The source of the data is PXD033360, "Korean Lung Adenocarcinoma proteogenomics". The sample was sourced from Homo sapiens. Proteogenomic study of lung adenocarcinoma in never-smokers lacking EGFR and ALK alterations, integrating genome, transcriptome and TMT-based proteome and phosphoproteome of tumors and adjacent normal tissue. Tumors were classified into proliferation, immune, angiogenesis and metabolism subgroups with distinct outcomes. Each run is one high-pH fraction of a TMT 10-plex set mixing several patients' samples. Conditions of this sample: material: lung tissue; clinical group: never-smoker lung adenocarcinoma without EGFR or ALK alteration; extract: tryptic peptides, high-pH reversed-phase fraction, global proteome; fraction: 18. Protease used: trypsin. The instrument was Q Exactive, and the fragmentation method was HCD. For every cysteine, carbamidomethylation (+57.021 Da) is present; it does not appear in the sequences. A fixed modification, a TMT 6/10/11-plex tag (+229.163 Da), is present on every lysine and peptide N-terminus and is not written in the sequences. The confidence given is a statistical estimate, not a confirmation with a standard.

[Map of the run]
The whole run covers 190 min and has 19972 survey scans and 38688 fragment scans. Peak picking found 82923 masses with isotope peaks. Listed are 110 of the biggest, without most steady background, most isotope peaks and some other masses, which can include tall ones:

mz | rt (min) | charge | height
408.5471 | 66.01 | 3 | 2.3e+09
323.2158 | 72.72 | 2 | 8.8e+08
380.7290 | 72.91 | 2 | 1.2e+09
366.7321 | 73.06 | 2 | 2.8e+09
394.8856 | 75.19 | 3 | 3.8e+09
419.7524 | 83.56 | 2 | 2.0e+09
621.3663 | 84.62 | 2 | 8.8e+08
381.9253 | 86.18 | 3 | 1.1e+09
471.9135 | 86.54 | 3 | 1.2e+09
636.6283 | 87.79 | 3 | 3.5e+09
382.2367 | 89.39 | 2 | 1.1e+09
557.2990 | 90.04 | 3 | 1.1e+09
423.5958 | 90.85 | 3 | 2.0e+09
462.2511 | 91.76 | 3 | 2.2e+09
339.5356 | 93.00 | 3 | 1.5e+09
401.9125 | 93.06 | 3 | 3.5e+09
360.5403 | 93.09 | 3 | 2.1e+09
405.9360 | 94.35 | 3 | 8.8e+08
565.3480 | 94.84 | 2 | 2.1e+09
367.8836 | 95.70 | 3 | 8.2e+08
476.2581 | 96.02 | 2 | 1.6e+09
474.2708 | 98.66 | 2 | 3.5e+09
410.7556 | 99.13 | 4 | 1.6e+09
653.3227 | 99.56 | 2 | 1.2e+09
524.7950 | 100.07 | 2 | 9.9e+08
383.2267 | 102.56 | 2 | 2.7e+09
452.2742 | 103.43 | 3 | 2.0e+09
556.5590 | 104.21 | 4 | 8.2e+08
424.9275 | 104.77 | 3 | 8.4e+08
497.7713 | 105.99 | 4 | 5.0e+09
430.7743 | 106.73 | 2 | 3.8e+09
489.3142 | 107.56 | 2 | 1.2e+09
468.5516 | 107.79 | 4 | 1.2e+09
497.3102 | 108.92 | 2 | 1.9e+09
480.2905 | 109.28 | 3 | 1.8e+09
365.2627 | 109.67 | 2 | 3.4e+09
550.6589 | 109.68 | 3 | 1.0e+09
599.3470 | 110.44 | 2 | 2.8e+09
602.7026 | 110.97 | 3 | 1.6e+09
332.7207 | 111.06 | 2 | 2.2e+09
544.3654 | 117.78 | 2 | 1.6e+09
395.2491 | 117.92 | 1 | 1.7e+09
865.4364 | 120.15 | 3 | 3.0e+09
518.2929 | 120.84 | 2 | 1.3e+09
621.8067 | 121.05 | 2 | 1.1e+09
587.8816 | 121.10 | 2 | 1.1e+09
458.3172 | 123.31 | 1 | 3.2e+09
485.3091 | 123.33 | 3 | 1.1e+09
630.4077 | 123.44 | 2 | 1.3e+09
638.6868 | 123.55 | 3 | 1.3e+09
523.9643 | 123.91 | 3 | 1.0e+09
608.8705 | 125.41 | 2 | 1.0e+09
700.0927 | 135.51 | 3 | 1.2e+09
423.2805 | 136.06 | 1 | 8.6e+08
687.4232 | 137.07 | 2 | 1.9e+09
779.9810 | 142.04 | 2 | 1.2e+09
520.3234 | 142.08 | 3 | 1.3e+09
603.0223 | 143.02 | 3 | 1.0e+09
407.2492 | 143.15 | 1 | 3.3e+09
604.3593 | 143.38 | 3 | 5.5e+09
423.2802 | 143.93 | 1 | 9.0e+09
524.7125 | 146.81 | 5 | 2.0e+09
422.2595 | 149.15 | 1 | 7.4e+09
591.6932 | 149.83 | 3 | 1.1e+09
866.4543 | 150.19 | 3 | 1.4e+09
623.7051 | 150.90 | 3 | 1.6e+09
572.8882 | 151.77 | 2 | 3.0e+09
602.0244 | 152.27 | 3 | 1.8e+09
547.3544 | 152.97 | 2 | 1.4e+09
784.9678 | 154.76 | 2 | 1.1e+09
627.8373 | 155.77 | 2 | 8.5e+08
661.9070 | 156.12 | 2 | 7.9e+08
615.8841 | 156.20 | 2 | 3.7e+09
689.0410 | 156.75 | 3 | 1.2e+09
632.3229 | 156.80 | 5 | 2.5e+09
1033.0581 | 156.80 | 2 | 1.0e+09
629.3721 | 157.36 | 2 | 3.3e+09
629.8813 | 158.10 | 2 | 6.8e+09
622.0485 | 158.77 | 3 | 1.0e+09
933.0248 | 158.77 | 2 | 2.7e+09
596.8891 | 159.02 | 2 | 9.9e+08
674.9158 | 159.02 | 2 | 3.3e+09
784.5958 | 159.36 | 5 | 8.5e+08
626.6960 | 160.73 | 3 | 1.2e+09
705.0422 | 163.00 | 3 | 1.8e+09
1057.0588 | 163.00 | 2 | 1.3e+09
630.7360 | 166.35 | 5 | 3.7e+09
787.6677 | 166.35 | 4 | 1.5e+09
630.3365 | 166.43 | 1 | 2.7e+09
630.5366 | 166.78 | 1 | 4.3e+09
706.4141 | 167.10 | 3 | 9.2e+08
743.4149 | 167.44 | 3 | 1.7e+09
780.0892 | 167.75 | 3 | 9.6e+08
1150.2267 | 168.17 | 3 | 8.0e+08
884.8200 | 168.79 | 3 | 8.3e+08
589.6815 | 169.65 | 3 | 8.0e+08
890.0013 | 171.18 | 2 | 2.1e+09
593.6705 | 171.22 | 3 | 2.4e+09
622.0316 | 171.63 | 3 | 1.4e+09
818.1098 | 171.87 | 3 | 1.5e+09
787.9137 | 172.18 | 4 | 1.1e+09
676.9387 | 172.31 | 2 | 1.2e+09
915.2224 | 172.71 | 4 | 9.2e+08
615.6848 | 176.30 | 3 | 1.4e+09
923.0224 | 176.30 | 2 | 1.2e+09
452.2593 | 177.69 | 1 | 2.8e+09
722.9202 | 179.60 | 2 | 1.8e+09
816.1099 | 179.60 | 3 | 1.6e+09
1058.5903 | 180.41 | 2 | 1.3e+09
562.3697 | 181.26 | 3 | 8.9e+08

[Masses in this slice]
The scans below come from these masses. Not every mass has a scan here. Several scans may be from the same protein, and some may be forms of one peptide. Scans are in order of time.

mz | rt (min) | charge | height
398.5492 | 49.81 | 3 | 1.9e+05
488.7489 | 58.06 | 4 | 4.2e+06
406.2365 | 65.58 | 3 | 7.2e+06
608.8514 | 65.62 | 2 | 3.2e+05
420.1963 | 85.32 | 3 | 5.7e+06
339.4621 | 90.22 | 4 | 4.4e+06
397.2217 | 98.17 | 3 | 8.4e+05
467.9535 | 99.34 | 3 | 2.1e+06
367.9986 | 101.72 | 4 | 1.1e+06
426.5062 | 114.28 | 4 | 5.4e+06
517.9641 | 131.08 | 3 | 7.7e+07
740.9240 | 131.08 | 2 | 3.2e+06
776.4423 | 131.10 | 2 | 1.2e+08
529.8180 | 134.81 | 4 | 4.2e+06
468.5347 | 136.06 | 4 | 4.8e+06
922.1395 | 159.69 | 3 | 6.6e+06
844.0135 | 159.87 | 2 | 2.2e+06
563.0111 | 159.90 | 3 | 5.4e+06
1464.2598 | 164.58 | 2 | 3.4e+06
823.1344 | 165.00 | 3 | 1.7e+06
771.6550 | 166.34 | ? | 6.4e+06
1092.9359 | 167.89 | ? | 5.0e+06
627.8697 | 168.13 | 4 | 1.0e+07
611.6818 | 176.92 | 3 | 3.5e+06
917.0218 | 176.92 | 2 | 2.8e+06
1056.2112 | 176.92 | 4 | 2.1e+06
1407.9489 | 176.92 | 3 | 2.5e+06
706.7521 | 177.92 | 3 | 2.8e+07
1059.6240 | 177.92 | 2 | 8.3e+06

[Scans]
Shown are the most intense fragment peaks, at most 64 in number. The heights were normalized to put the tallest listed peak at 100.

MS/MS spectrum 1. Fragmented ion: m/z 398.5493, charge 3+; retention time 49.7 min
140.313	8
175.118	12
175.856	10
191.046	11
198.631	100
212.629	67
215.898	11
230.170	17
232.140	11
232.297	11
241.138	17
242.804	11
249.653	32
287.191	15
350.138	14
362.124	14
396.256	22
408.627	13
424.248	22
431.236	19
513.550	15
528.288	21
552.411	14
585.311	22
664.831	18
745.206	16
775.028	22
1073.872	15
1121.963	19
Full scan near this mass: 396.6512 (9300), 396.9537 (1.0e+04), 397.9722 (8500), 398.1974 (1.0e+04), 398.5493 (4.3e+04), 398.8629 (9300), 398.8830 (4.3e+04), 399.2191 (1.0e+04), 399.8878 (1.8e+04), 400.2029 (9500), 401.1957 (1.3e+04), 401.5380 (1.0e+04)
Matched peaks: 212.629 is b2 2+, 424.248 is b2, 396.256 is a2, 585.311 is y6, 528.288 is y5, 431.236 is y4, 230.170 is intact tag, 241.138 is b3 2+, 287.191 is b1, 175.118 is y1, 232.140 is y2
Candidate: GHGQGPAQGR
Certainty: high, 99%
Source protein: Unconventional myosin-XVB (MYO15B, Q96JP2)

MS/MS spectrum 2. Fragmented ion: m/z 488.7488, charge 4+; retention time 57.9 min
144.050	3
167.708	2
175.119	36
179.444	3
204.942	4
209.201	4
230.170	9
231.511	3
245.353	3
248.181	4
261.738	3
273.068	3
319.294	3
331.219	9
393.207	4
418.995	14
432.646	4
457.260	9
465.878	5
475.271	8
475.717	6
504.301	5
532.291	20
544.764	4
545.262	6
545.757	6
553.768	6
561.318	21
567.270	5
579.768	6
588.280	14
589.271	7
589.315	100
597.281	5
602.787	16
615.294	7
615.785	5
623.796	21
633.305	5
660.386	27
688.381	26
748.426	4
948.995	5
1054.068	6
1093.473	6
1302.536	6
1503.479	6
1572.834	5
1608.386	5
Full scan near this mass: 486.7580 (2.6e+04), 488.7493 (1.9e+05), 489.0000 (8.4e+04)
Matched peaks: 589.315 is b5, 175.119 is y1, 660.386 is a6, 688.381 is b6, 623.796 is y11-H2O 2+, 561.318 is a5, 532.291 is b4, 588.280 is y10-H2O 2+, 230.170 is intact tag, 457.260 is b3-H2O, 331.219 is b1, 475.271 is b3, 553.768 is y9 2+, 545.262 is y9-H2O 2+ isotope, 597.281 is y10 2+, 393.207 is y6-H2O 2+, 544.764 is y9-H2O 2+
Candidate: TGSGGVASSSESNRDRR
Certainty: high, 99%
Source protein: Splicing factor 3A subunit 2 (SF3A2, Q15428)

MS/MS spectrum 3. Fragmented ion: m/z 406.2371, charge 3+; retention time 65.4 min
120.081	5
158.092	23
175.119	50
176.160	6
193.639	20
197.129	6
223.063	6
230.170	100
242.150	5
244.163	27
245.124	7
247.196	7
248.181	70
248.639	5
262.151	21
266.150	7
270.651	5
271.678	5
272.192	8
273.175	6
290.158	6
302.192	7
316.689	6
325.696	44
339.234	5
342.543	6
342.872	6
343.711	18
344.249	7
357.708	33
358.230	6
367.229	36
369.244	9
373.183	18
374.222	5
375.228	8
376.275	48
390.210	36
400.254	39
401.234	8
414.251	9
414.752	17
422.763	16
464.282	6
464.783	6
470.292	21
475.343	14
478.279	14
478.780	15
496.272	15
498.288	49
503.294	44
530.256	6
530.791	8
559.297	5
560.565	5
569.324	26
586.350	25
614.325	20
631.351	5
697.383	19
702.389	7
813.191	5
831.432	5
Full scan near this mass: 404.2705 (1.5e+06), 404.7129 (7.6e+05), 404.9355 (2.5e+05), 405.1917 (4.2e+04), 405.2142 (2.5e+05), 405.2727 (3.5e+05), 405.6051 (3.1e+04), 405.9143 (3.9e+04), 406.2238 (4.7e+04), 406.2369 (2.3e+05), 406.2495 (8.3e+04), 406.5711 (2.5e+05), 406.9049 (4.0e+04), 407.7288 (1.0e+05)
Matched peaks: 230.170 is intact tag, 175.119 is y1, 498.288 is b2-NH3, 503.294 is y4, 390.210 is y3, 357.708 is b4 2+, 569.324 is b3-NH3, 586.350 is b3, 158.092 is y1-NH3, 262.151 is y2, 193.639 is b1 2+, 614.325 is y5-NH3, 697.383 is b4-NH3, 373.183 is y3-NH3, 478.780 is b6 2+ isotope, 478.279 is b6 2+, 414.251 is b5 2+, 702.389 is y6, 245.124 is y2-NH3, 631.351 is y5, 831.432 is y7
Candidate: REAQLQSR
Certainty: high, 99%
Source protein: Large ribosomal subunit protein mL55 (MRPL55, Q7Z7F7)

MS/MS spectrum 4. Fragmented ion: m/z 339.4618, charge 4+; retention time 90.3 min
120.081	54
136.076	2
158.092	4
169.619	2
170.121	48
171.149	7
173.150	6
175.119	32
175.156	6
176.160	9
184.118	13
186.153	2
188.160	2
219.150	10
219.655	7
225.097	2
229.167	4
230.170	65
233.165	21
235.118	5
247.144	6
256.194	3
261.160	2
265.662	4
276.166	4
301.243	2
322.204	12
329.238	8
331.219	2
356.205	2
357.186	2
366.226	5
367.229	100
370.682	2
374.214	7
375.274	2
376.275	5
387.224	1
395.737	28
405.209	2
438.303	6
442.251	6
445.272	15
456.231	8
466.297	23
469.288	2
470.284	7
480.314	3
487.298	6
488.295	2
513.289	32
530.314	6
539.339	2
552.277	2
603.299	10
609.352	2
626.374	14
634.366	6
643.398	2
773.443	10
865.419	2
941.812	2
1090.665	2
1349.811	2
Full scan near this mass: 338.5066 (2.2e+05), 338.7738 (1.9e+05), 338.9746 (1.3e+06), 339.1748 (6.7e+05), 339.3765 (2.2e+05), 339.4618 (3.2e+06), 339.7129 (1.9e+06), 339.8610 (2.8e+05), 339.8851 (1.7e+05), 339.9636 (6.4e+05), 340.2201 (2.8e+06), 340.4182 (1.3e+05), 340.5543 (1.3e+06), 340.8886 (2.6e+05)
Matched peaks: 367.229 is b1, 230.170 is intact tag, 120.081 is F immonium, 175.119 is y1, 513.289 is y4-NH3, 395.737 is y6 2+, 466.297 is b2, 233.165 is FI-CO internal, 445.272 is y7 2+, 626.374 is y5-NH3, 184.118 is b1 2+, 322.204 is y5 2+, 773.443 is y6-NH3, 219.150 is VF-CO internal, 247.144 is VF internal, 438.303 is a2, 530.314 is y4, 442.251 is y3-NH3, 265.662 is y4 2+, 158.092 is y1-NH3, 261.160 is FI internal, 469.288 is IAQR internal, 643.398 is y5, 356.205 is AQR internal, 331.219 is y2, 387.224 is y6-NH3 2+
Candidate: HVVFIAQRR
Certainty: high, 99%
Source protein: Small ribosomal subunit protein eS7 (RPS7, P62081)

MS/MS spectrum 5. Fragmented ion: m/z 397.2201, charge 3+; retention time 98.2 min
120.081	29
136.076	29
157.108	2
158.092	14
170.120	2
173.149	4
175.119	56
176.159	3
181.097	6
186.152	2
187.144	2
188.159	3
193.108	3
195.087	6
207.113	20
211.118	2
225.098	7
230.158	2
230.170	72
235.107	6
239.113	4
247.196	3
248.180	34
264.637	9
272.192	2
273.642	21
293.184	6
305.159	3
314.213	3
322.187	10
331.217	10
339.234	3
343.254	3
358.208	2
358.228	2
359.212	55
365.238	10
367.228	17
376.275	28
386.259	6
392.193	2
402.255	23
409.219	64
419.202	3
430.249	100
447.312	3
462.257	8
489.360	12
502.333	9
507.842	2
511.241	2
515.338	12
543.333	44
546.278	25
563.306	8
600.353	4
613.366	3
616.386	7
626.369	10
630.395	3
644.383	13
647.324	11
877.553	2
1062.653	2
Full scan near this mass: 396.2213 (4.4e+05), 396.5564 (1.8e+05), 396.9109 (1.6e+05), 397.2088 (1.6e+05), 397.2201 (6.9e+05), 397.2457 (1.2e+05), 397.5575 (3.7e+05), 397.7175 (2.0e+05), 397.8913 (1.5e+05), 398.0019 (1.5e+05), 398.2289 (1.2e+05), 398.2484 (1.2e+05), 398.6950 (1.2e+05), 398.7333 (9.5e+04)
Matched peaks: 430.249 is b2, 230.170 is intact tag, 409.219 is y3, 175.119 is y1, 359.212 is b1, 543.333 is b3, 120.081 is F immonium, 546.278 is y4, 402.255 is a2, 273.642 is y4 2+, 207.113 is SF-CO internal, 158.092 is y1-NH3, 644.383 is b4, 515.338 is a3, 647.324 is y5, 626.369 is b4-H2O, 322.187 is y2, 331.217 is a1, 264.637 is y4-H2O 2+, 225.098 is HS internal, 616.386 is a4, 235.107 is SF internal, 239.113 is TH internal, 305.159 is y2-NH3, 392.193 is y3-NH3, 211.118 is TH-CO internal, 157.108 is y1-H2O
Candidate: EALTHSFR
Certainty: fairly high, 90%
Source protein: Coiled-coil domain-containing protein 69 (CCDC69, A6NI79)

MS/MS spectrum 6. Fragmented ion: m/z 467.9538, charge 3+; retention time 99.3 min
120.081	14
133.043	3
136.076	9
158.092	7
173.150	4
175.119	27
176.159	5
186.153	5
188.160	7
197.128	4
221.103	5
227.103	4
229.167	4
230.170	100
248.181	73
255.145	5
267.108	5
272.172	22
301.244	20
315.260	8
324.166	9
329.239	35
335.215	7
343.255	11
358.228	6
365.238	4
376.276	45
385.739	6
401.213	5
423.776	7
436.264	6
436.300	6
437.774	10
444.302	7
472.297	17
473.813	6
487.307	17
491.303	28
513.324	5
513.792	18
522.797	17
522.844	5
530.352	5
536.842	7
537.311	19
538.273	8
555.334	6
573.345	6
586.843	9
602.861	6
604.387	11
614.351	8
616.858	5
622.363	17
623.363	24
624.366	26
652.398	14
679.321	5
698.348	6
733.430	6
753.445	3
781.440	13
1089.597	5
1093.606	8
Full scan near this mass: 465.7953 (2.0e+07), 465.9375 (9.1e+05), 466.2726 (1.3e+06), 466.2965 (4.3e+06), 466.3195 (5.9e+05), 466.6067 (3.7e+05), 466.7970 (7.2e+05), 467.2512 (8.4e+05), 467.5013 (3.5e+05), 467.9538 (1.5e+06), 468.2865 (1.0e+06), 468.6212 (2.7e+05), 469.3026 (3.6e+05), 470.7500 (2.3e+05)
Matched peaks: 230.170 is intact tag, 376.276 is y1, 329.239 is b1, 491.303 is y2, 301.244 is a1, 537.311 is y7 2+, 513.792 is b7 2+, 652.398 is b4-NH3, 781.440 is b5-NH3, 604.387 is y3, 335.215 is b4 2+, 436.264 is y5-H2O 2+, 733.430 is y4, 698.348 is PSREID internal, 513.324 is b3
Candidate: VPSREIDK
Certainty: fairly high, 95%
Source protein: Splicing factor 3A subunit 2 (SF3A2, Q15428)

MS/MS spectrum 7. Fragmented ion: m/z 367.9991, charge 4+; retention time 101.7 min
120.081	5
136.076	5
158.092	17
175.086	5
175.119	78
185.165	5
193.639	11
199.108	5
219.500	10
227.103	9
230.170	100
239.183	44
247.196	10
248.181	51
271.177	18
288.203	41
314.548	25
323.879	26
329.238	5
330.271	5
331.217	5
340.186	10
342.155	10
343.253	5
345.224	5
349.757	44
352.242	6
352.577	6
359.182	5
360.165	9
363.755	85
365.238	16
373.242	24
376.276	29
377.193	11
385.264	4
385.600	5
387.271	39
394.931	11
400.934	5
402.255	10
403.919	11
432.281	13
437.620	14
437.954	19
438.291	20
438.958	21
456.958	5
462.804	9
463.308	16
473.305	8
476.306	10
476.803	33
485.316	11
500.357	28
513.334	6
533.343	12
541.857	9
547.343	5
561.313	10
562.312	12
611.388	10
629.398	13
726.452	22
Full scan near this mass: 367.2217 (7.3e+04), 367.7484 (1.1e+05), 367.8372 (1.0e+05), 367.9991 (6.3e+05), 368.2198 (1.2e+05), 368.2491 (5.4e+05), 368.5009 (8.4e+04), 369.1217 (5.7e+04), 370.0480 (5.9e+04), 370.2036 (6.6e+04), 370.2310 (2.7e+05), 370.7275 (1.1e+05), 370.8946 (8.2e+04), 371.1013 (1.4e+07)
Matched peaks: 230.170 is intact tag, 363.755 is b2-NH3 2+, 175.119 is y1, 288.203 is y2, 387.271 is y3, 476.803 is b4-NH3 2+, 500.357 is y4, 323.879 is b4 3+, 726.452 is y6, 271.177 is y2-NH3, 158.092 is y1-NH3, 629.398 is y5, 533.343 is b5-NH3 2+, 193.639 is b1 2+, 485.316 is b4 2+, 476.306 is b4-H2O 2+, 611.388 is y5-H2O, 340.186 is PEL internal, 227.103 is PE internal, 541.857 is b5 2+, 199.108 is PE-CO internal
Candidate: RKPELVLR
Certainty: high, 99%
Source protein: Cytochrome P450 4F2 (CYP4F2, P78329) (or a close relative)

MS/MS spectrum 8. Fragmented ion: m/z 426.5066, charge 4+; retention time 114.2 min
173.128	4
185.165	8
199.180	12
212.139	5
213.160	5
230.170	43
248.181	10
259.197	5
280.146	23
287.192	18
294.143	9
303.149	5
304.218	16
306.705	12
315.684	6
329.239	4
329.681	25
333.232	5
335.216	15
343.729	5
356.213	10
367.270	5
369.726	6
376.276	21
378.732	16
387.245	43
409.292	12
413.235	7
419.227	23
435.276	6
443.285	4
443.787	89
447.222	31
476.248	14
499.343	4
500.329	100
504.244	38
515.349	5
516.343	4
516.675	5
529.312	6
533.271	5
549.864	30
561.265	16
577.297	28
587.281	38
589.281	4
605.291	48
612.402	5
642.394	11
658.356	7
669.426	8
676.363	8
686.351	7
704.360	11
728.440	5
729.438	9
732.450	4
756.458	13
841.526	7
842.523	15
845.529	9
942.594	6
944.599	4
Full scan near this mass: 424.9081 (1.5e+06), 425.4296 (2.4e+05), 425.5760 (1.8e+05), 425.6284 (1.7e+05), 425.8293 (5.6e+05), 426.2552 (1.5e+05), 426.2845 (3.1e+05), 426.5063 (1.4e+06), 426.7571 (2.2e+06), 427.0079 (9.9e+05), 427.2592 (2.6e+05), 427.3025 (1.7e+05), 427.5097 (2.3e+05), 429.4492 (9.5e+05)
Matched peaks: 500.329 is y7 2+, 443.787 is y6 2+, 605.291 is b4, 230.170 is intact tag, 387.245 is y5 2+, 504.244 is b3, 587.281 is b4-H2O, 447.222 is b2, 549.864 is y8 2+, 577.297 is a4, 419.227 is a2, 376.276 is y1, 287.192 is b1, 378.732 is y5-NH3 2+, 335.216 is y4-NH3 2+, 476.248 is a3, 756.458 is y5-NH3, 306.705 is y3-NH3 2+, 704.360 is b5, 669.426 is y4-NH3, 676.363 is a5, 185.165 is VL-CO internal, 686.351 is b5-H2O, 435.276 is y6-NH3 2+, 343.729 is y4 2+, 612.402 is y3-NH3, 213.160 is VL internal, 259.197 is a1, 515.349 is y2-NH3
Candidate: GCGTVLLSGPRK
Certainty: high, 99%
Source protein: Large ribosomal subunit protein eL18 (RPL18, Q07020)

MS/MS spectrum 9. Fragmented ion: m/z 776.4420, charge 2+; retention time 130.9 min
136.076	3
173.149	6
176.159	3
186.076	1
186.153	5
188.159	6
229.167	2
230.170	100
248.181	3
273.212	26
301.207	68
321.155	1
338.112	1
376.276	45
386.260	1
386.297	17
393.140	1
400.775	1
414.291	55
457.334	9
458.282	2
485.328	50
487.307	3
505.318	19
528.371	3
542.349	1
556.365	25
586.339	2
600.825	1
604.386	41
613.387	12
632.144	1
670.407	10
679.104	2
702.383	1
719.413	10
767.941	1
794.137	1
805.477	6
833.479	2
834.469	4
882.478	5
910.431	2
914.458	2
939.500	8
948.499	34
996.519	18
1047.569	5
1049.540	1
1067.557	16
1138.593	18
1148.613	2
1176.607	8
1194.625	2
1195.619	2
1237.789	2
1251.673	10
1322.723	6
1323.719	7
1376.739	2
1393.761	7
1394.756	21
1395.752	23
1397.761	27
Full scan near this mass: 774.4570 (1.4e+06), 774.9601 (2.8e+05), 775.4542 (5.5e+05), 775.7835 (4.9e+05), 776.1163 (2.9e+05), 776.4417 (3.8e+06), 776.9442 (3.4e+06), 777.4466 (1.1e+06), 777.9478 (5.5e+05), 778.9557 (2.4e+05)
Matched peaks: 230.170 is intact tag, 301.207 is b1, 414.291 is b2, 485.328 is b3, 376.276 is y1, 604.386 is y3, 948.499 is b8, 273.212 is a1, 556.365 is b4, 505.318 is y2, 1138.593 is y9, 996.519 is y7, 386.297 is a2, 1067.557 is y8, 613.387 is b5, 719.413 is y4, 670.407 is b6, 1251.673 is y10, 457.334 is a3, 939.500 is y6, 1176.607 is b10, 805.477 is a7, 1047.569 is b9, 882.478 is y5, 528.371 is a4, 487.307 is y2-H2O, 136.076 is Y immonium, 833.479 is b7, 1148.613 is a10, 1049.540 is y8-H2O, 393.140 is GGYD internal, 702.383 is y4-NH3
Candidate: ALAAGGYDVEK
Certainty: high, 99%
Source protein: Histone H1.5 (H1-5, P16401)

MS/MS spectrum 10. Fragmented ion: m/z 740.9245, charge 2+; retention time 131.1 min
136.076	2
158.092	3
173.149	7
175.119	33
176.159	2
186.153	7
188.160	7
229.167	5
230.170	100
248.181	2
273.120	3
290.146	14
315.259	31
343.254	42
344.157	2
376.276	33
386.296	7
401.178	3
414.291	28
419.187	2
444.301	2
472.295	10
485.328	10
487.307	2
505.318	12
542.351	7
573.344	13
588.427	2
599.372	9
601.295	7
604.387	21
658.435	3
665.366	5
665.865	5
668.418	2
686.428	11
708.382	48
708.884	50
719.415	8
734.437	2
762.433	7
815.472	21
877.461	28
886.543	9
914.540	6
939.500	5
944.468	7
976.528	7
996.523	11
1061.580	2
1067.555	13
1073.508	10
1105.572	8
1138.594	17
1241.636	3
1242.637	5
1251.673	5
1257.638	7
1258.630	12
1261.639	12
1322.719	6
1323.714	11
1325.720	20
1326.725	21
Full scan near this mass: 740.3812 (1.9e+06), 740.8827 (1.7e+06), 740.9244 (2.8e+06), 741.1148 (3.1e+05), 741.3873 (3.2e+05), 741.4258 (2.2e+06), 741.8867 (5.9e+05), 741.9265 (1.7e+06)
Compared with scan 9, the neutral mass is about 71.04 Da lighter. The two peak together, so the shorter may have broken off the longer in the ion source. The peaks in common include scan 9's y1, y2, y3, y4, y6, y7, y8 and y9. Moved by the same mass: scan 9's b2 to 343.254 (b1 here), b3 to 414.291 (b2 here), b4 to 485.328 (b3 here), b5 to 542.351 (b4 here), b6 to 599.372 (b5 here).
Matched peaks: 230.170 is intact tag, 343.254 is b1, 376.276 is y1, 315.259 is a1, 877.461 is b7, 414.291 is b2, 604.387 is y3, 1138.594 is y9, 1067.555 is y8, 505.318 is y2, 996.523 is y7, 485.328 is b3, 599.372 is b5, 719.415 is y4, 1105.572 is b9, 542.351 is b4, 976.528 is b8, 386.296 is a2, 762.433 is b6, 939.500 is y6, 734.437 is a6, 136.076 is Y immonium, 487.307 is y2-H2O
Candidate: LAAGGYDVEK
Certainty: high, 99%
Source protein: Histone H1.5 (H1-5, P16401)

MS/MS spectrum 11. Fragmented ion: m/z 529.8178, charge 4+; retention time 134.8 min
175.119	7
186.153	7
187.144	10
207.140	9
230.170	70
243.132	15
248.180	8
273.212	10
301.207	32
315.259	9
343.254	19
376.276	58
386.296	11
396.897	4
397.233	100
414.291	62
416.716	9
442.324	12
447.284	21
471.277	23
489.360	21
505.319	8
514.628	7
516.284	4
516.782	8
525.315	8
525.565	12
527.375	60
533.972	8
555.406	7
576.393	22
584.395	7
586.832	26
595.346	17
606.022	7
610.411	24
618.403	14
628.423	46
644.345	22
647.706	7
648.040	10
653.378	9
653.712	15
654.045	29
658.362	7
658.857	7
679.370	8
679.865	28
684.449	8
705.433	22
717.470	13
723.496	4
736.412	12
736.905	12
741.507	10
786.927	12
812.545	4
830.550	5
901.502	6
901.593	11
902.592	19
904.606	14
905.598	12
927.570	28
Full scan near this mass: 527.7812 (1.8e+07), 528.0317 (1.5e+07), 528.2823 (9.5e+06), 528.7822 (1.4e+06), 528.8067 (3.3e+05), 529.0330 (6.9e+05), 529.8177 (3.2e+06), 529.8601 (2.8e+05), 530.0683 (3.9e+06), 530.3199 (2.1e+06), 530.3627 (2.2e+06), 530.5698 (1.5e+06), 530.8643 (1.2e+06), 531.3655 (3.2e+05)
Matched peaks: 397.233 is y8 3+, 230.170 is intact tag, 414.291 is b2, 527.375 is b3, 376.276 is y1, 628.423 is b4, 301.207 is b1, 927.570 is b7, 679.865 is y10-NH3 2+, 586.832 is y8-NH3 2+, 610.411 is b4-H2O, 471.277 is b11 3+, 705.433 is y4, 576.393 is y3, 644.345 is y9-NH3 2+, 489.360 is y2, 595.346 is y8 2+, 736.412 is y11-NH3 2+, 525.565 is parent-NH3 4+, 786.927 is y12-NH3 2+, 386.296 is a2, 273.212 is a1, 741.507 is b5, 679.370 is y10-H2O 2+, 525.315 is parent-H2O 4+, 606.022 is y14 3+, 812.545 is b6, 723.496 is b5-H2O
Candidate: ALLTLADGRRDESLK
Certainty: high, 99%
Source protein: Annexin A3 (ANXA3, P12429)

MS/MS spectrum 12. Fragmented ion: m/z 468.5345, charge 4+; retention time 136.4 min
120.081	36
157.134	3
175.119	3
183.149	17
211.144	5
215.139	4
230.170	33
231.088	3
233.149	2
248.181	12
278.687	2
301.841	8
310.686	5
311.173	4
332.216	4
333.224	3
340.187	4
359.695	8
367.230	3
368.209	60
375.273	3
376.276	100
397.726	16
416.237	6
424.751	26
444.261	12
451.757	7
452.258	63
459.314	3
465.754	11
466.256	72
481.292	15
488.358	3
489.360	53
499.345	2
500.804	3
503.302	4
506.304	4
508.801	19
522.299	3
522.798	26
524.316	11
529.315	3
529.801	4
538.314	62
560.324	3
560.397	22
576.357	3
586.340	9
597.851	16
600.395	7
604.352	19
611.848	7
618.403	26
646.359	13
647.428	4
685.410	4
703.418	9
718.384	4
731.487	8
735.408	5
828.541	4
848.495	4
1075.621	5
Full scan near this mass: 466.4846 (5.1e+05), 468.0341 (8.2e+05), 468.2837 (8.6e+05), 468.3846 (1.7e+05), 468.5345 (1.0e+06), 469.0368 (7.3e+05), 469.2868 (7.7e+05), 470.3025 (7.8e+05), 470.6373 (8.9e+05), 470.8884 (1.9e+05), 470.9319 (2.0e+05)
Matched peaks: 376.276 is y1, 538.314 is b7 2+, 368.209 is b4 2+, 489.360 is y2, 120.081 is F immonium, 230.170 is intact tag, 424.751 is b5 2+, 560.397 is y3, 481.292 is b6 2+, 646.359 is b9-H2O 2+, 359.695 is b4-NH3 2+, 611.848 is b8 2+, 416.237 is b5-NH3 2+, 1075.621 is b7, 735.408 is b4, 647.428 is y4, 506.304 is b2-NH3, 848.495 is b5, 718.384 is b4-NH3, 529.801 is b7-NH3 2+, 367.230 is b1
Candidate: HRPDLINFSALK isolated at M+2
Certainty: high, 99%
Source protein: MICAL-like protein 2 (MICALL2, Q8IY33)

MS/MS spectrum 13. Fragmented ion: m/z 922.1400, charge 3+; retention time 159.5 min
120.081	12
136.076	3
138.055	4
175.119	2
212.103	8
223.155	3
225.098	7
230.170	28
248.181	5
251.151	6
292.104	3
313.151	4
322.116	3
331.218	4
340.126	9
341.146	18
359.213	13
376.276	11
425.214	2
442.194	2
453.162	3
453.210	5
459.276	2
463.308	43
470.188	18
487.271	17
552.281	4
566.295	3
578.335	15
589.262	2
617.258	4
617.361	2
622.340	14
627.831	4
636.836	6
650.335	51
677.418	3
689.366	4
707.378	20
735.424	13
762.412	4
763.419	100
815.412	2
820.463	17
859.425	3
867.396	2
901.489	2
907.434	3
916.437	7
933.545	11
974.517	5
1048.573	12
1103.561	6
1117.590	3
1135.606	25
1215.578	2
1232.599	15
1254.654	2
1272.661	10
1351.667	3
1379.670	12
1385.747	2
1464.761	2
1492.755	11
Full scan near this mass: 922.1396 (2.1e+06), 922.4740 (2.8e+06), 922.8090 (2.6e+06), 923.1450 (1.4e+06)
Matched peaks: 763.419 is b4, 650.335 is b3, 463.308 is y2, 230.170 is intact tag, 1135.606 is y8, 707.378 is y4, 341.146 is PNE internal, 470.188 is PNEE internal, 487.271 is b2, 820.463 is y5, 578.335 is y3, 1232.599 is b8, 622.340 is a3, 735.424 is a4, 359.213 is b1, 1048.573 is y7, 120.081 is F immonium, 1379.670 is b9, 933.545 is y6, 376.276 is y1, 1492.755 is b10, 1272.661 is y9, 340.126 is HSD internal, 212.103 is PN internal, 225.098 is HS internal, 916.437 is b13 2+, 1103.561 is b7, 636.836 is y9 2+, 251.151 is LH internal, 974.517 is b6, 453.210 is LHSD internal, 617.258 is PNEEF internal, 627.831 is y9-H2O 2+, 689.366 is y4-H2O, 331.218 is a1, 1351.667 is a9, 907.434 is b13-H2O 2+, 136.076 is Y immonium, 322.116 is HSD-H2O internal, 1117.590 is y8-H2O, 223.155 is y2-H2O 2+, 815.412 is b11 2+, 1385.747 is y10, 459.276 is a2, 1254.654 is y9-H2O, 1215.578 is b8-NH3, 1464.761 is a10
Candidate: EQYIPNEEFLHSDLLEDSK
Certainty: high, 99%
Source protein: Arylamine N-acetyltransferase 1 (NAT1, P18440)

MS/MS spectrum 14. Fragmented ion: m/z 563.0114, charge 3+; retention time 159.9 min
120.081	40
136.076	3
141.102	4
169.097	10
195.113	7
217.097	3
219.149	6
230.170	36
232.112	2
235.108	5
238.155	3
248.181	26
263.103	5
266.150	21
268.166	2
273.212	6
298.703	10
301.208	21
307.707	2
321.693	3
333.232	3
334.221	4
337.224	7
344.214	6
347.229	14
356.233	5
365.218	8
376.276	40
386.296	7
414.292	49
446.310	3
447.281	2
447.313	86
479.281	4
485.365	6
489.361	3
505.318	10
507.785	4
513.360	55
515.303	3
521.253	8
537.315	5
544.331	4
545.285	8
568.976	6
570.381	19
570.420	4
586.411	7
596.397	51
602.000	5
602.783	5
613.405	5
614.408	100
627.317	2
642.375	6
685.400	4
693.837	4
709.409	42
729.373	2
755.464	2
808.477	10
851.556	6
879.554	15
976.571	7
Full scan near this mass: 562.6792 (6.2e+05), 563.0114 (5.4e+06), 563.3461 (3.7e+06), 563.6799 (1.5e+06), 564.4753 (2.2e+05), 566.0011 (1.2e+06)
Matched peaks: 614.408 is b4, 447.313 is y2, 513.360 is b3, 596.397 is b4-H2O, 414.292 is b2, 709.409 is y4, 120.081 is F immonium, 376.276 is y1, 230.170 is intact tag, 266.150 is PPA internal, 301.208 is b1, 879.554 is b7, 808.477 is y5, 169.097 is PA internal, 365.218 is PPAV internal, 195.113 is PP internal, 386.296 is a2, 976.571 is y7, 586.411 is a4, 485.365 is a3, 851.556 is a7, 273.212 is a1, 263.103 is FD internal, 537.315 is y8 2+, 235.108 is FD-CO internal, 141.102 is PA-CO internal, 544.331 is y3-H2O, 685.400 is y11-NH3 2+, 268.166 is PAV internal, 627.317 is PPAVFD internal
Candidate: ALVTPPAVFDAK
Certainty: high, 99%
Source protein: Annexin A3 (ANXA3, P12429)

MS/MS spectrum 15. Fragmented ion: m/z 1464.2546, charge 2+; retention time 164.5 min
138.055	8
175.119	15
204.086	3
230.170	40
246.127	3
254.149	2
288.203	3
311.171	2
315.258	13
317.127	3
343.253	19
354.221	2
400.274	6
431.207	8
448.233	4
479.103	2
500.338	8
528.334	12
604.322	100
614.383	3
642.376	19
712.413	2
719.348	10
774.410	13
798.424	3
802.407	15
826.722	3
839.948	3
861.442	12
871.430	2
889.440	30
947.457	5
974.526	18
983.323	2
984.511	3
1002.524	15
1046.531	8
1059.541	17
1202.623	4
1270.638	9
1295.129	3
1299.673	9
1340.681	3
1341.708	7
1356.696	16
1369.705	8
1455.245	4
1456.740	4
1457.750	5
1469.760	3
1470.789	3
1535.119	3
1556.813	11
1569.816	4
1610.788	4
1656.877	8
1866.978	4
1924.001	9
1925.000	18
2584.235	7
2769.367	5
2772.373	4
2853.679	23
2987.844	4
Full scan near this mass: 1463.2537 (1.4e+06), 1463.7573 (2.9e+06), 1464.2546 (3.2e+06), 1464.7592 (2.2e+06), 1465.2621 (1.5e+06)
Matched peaks: 604.322 is y5, 230.170 is intact tag, 889.440 is b6, 642.376 is b4, 343.253 is b1, 1925.000 is y19 isotope, 974.526 is a7, 1059.541 is b8, 1356.696 is y13, 802.407 is b5, 1002.524 is b7, 175.119 is y1, 315.258 is a1, 774.410 is a5, 861.442 is a6, 528.334 is b3, 1556.813 is y15, 719.348 is y6, 1299.673 is y12, 1924.001 is y19, 1270.638 is b10, 431.207 is y3-NH3, 1046.531 is y9, 500.338 is a3, 1369.705 is b11, 1341.708 is a11, 400.274 is b2, 947.457 is y8, 1457.750 is b12 isotope, 448.233 is y3, 1569.816 is b13, 1866.978 is y18, 1202.623 is y11, 1456.740 is b12, 1469.760 is y14, 984.511 is b7-H2O, 614.383 is a4, 288.203 is y2, 317.127 is GVC internal, 871.430 is b6-H2O, 311.171 is PNV internal, 254.149 is PGV internal
Candidate: IGQNCSIGPNVSLGPGVVVEDGVCIR isolated at M+2
Certainty: fairly high, 90%
Source protein: Mannose-1-phosphate guanylyltransferase catalytic subunit beta (GMPPB, Q9Y5P6)

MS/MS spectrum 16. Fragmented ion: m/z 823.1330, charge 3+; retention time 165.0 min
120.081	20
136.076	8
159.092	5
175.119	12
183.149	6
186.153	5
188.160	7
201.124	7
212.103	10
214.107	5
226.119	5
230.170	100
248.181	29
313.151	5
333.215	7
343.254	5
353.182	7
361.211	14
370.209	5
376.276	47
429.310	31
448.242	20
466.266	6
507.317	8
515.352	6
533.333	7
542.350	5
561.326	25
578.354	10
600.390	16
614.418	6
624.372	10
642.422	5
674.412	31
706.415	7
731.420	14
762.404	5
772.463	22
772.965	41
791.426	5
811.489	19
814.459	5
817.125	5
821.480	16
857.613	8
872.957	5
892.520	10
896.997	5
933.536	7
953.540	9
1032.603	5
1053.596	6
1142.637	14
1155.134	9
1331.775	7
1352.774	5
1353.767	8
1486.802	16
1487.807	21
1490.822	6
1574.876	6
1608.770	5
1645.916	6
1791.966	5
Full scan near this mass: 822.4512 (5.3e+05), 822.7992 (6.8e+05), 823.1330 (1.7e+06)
Matched peaks: 230.170 is intact tag, 376.276 is y1, 429.310 is y5 2+, 674.412 is b4, 561.326 is b3, 448.242 is b2, 120.081 is F immonium, 821.480 is b5, 361.211 is b1, 892.520 is b6, 857.613 is y5, 533.333 is a3, 1331.775 is y9, 333.215 is a1, 515.352 is y2-NH3, 614.418 is y3-NH3, 1608.770 is b12, 1791.966 is y13
Candidate: MSLIFANQTEEDILVRK isolated at M+2
Certainty: fairly high, 90%
Also possible: MSLIFAN(+0.98)QTEEDILVRK isolated at M+1 [very low, 5%]
Source protein: NADH-cytochrome b5 reductase 2 (CYB5R2, Q6BCY4)

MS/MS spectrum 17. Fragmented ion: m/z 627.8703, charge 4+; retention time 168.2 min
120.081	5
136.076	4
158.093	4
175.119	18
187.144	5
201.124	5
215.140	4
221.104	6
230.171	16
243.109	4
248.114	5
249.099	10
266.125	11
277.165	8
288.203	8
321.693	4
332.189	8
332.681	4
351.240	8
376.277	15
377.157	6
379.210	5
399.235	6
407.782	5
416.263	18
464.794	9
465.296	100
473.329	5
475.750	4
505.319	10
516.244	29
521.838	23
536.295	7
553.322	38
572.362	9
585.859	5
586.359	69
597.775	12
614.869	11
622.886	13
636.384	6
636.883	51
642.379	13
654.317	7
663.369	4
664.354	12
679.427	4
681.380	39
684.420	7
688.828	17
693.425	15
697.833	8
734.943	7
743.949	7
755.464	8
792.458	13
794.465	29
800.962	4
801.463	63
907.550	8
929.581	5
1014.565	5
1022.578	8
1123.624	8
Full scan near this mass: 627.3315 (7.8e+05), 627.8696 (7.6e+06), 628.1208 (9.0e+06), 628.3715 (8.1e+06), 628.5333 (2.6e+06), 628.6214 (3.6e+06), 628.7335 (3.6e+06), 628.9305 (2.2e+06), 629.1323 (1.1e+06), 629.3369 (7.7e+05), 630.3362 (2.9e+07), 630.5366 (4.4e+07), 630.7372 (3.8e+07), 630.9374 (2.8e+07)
Matched peaks: 465.296 is b4 2+, 586.359 is b6 2+, 801.463 is b10 2+, 636.883 is b7 2+, 681.380 is y5, 553.322 is y4, 794.465 is y6, 521.838 is b5 2+, 416.263 is y3, 175.119 is y1, 230.171 is intact tag, 693.425 is b8 2+, 792.458 is b10-H2O 2+, 664.354 is y5-NH3, 266.125 is QH internal, 1022.578 is y8, 1123.624 is y9, 907.550 is y7, 288.203 is y2, 277.165 is y4 2+, 351.240 is b2 2+, 684.420 is b8-H2O 2+, 743.949 is b9 2+, 734.943 is b9-H2O 2+, 536.295 is y4-NH3, 399.235 is y3-NH3, 407.782 is b3 2+, 187.144 is TL-CO internal, 379.210 is LQH internal, 929.581 is b4, 215.140 is TL internal, 158.093 is y1-NH3, 332.681 is y5-NH3 2+
Candidate: NKLDLETLTDILQHQIR
Certainty: high, 99%
Source protein: Arylamine N-acetyltransferase 1 (NAT1, P18440)

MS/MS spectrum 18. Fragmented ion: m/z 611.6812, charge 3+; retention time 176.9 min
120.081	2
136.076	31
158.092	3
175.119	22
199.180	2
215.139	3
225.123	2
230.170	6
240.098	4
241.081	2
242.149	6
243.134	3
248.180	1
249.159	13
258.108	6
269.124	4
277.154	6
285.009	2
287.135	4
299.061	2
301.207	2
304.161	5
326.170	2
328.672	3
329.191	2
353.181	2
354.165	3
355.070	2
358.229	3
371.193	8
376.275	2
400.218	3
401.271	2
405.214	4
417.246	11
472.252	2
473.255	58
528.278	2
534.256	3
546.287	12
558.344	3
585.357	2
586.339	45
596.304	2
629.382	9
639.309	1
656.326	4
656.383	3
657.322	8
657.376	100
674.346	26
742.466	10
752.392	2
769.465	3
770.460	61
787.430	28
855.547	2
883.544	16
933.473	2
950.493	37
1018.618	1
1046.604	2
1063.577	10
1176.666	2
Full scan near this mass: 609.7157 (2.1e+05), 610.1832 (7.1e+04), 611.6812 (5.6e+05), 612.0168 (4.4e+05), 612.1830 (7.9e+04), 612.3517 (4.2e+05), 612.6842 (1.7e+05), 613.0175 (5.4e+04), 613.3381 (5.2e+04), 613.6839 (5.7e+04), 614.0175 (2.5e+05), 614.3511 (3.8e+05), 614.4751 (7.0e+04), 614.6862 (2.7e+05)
Matched peaks: 657.376 is b5, 770.460 is b6, 473.255 is b3, 586.339 is b4, 950.493 is y7, 136.076 is Y immonium, 787.430 is y6, 674.346 is y5, 175.119 is y1, 883.544 is b7, 249.159 is LY-CO internal, 546.287 is y4, 417.246 is y3, 1063.577 is y8, 742.466 is a6, 629.382 is a5, 371.193 is LQE internal, 657.322 is y5-NH3, 230.170 is intact tag, 258.108 is QE internal, 242.149 is LQ internal, 277.154 is LY internal, 304.161 is y2, 287.135 is y2-NH3, 240.098 is QE-H2O internal, 405.214 is YLQ internal, 534.256 is YLQE internal, 328.672 is y5-H2O 2+, 158.092 is y1-NH3, 558.344 is a4, 400.218 is y3-NH3, 215.139 is EI-CO internal, 358.229 is b2, 243.134 is EI internal, 528.278 is y4-H2O, 1176.666 is y9, 855.547 is a7, 301.207 is b1, 353.181 is LQE-H2O internal, 933.473 is y7-NH3, 225.123 is EI-H2O internal, 1046.604 is b8, 1018.618 is a8
Candidate: AGDIALLYLQEIER
Certainty: high, 99%
Source protein: Tetratricopeptide repeat protein 7B (TTC7B, Q86TV6)

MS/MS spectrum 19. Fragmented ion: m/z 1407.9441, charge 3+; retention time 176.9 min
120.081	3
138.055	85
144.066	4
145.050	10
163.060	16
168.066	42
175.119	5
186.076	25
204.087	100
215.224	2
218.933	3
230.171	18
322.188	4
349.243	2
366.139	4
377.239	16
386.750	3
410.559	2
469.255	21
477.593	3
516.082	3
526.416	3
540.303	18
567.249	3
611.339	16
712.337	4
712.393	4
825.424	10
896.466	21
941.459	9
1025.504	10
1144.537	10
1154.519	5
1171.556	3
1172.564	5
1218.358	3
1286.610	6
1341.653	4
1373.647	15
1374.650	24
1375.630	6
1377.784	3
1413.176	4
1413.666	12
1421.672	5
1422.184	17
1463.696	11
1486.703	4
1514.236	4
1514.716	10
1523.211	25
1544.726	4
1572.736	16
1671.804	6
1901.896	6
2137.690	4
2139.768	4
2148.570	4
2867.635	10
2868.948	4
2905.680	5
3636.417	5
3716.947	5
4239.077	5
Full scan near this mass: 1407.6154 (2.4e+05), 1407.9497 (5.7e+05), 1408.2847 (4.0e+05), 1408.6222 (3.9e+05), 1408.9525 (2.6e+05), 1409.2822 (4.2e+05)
Matched peaks: 204.087 is oxonium HexNAc, 138.055 is oxonium HexNAc fragment, 168.066 is oxonium HexNAc-2H2O, 186.076 is oxonium HexNAc-H2O, 1523.211 is Y1 2+, 1374.650 is y11 isotope, 896.466 is y7, 469.255 is y3, 540.303 is b2, 230.171 is intact tag, 1422.184 is Y0 2+ isotope, 1572.736 is y13, 611.339 is b3, 377.239 is b1, 1373.647 is y11, 1025.504 is y8, 825.424 is y6, 941.459 is b6, 1286.610 is y10, 1901.896 is y16, 1671.804 is y14, 1172.564 is y9, 1154.519 is b8-NH3, 175.119 is y1, 1421.672 is Y0 2+, 712.337 is y5, 1341.653 is b10, 144.066 is oxonium HexNAc fragment, 366.139 is oxonium HexHexNAc, 712.393 is b4, 322.188 is y2, 1171.556 is b8, 567.249 is y4-NH3, 120.081 is F immonium, 349.243 is a1
Candidate: FYATN(+1378.48)DTEVAQSNFEALQDFFR isolated at M+1
Certainty: fairly high, 90%
Source protein: Lysosomal protective protein (CTSA, P10619)

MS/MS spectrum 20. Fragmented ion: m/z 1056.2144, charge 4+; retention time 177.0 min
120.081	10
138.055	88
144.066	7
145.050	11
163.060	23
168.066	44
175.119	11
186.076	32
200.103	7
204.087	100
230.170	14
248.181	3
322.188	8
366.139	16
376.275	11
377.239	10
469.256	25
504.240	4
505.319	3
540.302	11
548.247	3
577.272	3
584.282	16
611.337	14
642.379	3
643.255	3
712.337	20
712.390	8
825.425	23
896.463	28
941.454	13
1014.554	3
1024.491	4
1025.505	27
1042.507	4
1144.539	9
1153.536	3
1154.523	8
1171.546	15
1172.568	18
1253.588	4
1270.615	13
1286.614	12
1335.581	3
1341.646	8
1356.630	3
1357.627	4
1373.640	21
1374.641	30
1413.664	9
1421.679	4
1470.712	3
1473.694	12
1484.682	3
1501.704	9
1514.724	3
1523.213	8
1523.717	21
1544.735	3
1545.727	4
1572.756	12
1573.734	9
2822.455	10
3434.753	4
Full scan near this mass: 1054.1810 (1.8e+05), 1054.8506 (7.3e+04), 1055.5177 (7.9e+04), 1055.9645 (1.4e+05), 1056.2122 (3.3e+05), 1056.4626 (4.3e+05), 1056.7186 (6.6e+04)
Matched peaks: 204.087 is oxonium HexNAc, 138.055 is oxonium HexNAc fragment, 168.066 is oxonium HexNAc-2H2O, 186.076 is oxonium HexNAc-H2O, 1374.641 is y11 isotope, 896.463 is y7, 1025.505 is y8, 469.256 is y3, 825.425 is y6, 1523.717 is Y1 2+ isotope, 1373.640 is y11, 712.337 is y5, 1172.568 is y9, 584.282 is y4, 366.139 is oxonium HexHexNAc, 1171.546 is b8, 230.170 is intact tag, 611.337 is b3, 1270.615 is b9, 941.454 is b6, 1286.614 is y10, 1572.756 is y13, 540.302 is b2, 175.119 is y1, 377.239 is b1, 120.081 is F immonium, 1501.704 is y12, 1341.646 is b10, 1523.213 is Y1 2+, 322.188 is y2, 1154.523 is b8-NH3, 712.390 is b4, 200.103 is AQ internal, 144.066 is oxonium HexNAc fragment, 1421.679 is Y0 2+, 1357.627 is y11-NH3 isotope, 1024.491 is b7-H2O, 1042.507 is b7, 1253.588 is b9-NH3, 1153.536 is b8-H2O, 1484.682 is y12-NH3, 1356.630 is y11-NH3
Candidate: FYATN(+1378.48)DTEVAQSNFEALQDFFR isolated at M+1
Certainty: fairly high, 90%
Source protein: Lysosomal protective protein (CTSA, P10619)

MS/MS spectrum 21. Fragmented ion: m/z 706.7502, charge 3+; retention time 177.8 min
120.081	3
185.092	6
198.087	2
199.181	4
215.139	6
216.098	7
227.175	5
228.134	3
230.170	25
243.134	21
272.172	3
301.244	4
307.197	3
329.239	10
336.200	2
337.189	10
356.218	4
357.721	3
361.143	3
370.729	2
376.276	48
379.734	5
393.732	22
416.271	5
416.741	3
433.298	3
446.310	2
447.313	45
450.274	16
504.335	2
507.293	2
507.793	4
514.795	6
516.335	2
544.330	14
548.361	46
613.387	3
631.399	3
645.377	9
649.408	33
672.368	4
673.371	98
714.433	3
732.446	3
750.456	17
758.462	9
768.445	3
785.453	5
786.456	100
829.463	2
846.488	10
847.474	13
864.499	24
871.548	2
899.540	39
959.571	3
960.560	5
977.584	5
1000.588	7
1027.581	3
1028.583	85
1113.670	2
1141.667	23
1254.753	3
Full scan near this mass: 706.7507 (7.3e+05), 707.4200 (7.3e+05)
Matched peaks: 786.456 is b5, 673.371 is b4, 1028.583 is b7, 376.276 is y1, 548.361 is y3, 447.313 is y2, 899.540 is b6, 649.408 is y4, 230.170 is intact tag, 864.499 is y6, 1141.667 is b8, 243.134 is EI internal, 750.456 is y5, 544.330 is b3, 847.474 is y6-NH3, 846.488 is y6-H2O, 329.239 is b1, 645.377 is a4, 758.462 is a5, 216.098 is SQ internal, 1000.588 is a7, 215.139 is EI-CO internal, 416.271 is b2, 977.584 is y7, 960.560 is y7-NH3, 227.175 is IL internal, 301.244 is a1, 199.181 is IL-CO internal, 356.218 is EIL internal, 228.134 is LN internal, 1254.753 is b9, 732.446 is y5-H2O, 631.399 is y4-H2O, 714.433 is y11-H2O 2+, 959.571 is y7-H2O, 768.445 is b5-H2O, 1113.670 is a8, 871.548 is a6, 516.335 is a3, 198.087 is SQ-H2O internal
Candidate: VSQEILELLNTTTAK
Certainty: high, 99%
Source protein: N(6)-adenosine-methyltransferase catalytic subunit METTL3 (METTL3, Q86U44)

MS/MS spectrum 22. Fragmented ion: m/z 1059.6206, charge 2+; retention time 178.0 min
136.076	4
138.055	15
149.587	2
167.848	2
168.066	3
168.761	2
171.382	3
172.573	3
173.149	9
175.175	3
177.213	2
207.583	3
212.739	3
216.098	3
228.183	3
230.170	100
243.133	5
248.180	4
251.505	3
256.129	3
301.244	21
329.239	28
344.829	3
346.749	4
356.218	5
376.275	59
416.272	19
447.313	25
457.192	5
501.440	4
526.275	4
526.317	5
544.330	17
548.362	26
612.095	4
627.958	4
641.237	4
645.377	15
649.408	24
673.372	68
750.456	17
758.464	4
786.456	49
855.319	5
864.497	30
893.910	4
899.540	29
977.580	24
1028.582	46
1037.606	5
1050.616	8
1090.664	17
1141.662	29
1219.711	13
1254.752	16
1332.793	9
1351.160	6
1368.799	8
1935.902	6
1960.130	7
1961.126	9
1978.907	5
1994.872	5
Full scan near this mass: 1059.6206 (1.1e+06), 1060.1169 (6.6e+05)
The same neutral mass as scan 21, at another charge and at about the same time. Recurring here: that scan's b9, y1, y2, y3, y4, y5, y6 and y7.
Matched peaks: 230.170 is intact tag, 673.372 is b4, 376.275 is y1, 786.456 is b5, 1028.582 is b7, 864.497 is y6, 1141.662 is b8, 899.540 is b6, 329.239 is b1, 548.362 is y3, 447.313 is y2, 977.580 is y7, 649.408 is y4, 301.244 is a1, 416.272 is b2, 1090.664 is y8, 750.456 is y5, 544.330 is b3, 1254.752 is b9, 645.377 is a4, 1219.711 is y9, 1332.793 is y10, 1050.616 is parent-H2O 2+, 1368.799 is b10, 356.218 is EIL internal, 526.317 is b3-H2O, 243.133 is EI internal, 758.464 is a5, 216.098 is SQ internal
Candidate: VSQEILELLNTTTAK
Certainty: high, 99%
Source protein: N(6)-adenosine-methyltransferase catalytic subunit METTL3 (METTL3, Q86U44)

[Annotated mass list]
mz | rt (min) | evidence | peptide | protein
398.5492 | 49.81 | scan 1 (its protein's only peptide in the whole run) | GHGQGPAQGR | MYO15B (rests on one peptide)
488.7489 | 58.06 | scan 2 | TGSGGVASSSESNRDRR | SF3A2
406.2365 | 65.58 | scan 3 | REAQLQSR | MRPL55
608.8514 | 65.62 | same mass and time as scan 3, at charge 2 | REAQLQSR | MRPL55
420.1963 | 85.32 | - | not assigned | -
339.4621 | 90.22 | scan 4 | HVVFIAQRR | RPS7
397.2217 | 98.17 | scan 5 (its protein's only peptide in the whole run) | EALTHSFR | CCDC69 (rests on one peptide)
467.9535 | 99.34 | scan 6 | VPSREIDK | SF3A2
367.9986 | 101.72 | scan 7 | RKPELVLR | CYP4F2 (or a close relative)
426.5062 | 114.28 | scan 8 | GCGTVLLSGPRK | RPL18
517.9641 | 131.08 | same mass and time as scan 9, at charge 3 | ALAAGGYDVEK | H1-5
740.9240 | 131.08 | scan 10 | LAAGGYDVEK | H1-5
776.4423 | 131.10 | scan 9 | ALAAGGYDVEK | H1-5
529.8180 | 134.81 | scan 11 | ALLTLADGRRDESLK | ANXA3
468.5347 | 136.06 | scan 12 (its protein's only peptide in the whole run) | HRPDLINFSALK isolated at M+2 | MICALL2 (rests on one peptide)
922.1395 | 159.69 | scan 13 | EQYIPNEEFLHSDLLEDSK | NAT1
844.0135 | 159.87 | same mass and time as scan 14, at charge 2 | ALVTPPAVFDAK | ANXA3
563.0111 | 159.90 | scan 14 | ALVTPPAVFDAK | ANXA3
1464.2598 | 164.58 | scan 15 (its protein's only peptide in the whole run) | IGQNCSIGPNVSLGPGVVVEDGVCIR isolated at M+2 | GMPPB (rests on one peptide)
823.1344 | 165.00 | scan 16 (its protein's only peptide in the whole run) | MSLIFANQTEEDILVRK isolated at M+2 | CYB5R2 (rests on one peptide)
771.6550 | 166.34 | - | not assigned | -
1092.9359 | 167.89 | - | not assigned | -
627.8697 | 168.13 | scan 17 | NKLDLETLTDILQHQIR | NAT1
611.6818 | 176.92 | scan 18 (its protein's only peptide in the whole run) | AGDIALLYLQEIER | TTC7B (rests on one peptide)
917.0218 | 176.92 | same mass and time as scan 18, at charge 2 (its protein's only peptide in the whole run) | AGDIALLYLQEIER | TTC7B (rests on one peptide)
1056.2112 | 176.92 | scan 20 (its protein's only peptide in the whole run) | FYATN(+1378.48)DTEVAQSNFEALQDFFR isolated at M+1 | CTSA (rests on one peptide)
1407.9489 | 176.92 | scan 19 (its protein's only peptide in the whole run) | FYATN(+1378.48)DTEVAQSNFEALQDFFR isolated at M+1 | CTSA (rests on one peptide)
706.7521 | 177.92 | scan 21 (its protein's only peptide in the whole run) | VSQEILELLNTTTAK | METTL3 (rests on one peptide)
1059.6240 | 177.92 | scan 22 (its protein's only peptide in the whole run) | VSQEILELLNTTTAK | METTL3 (rests on one peptide)

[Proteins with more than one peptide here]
- Scans 2 and 6: 2 peptides of Splicing factor 3A subunit 2 (SF3A2, Q15428). These scans cover residues 11-27 and 183-190 of its 464 residues.
- Scans 9 and 10: 2 peptides of Histone H1.5 (H1-5, P16401). These scans cover residues 68-78 of its 226 residues.
- Scans 11 and 14: 2 peptides of Annexin A3 (ANXA3, P12429). These scans cover residues 86-97 and 155-169 of its 323 residues.
- Scans 13 and 17: 2 peptides of Arylamine N-acetyltransferase 1 (NAT1, P18440). These scans cover residues 17-33 and 167-185 of its 290 residues.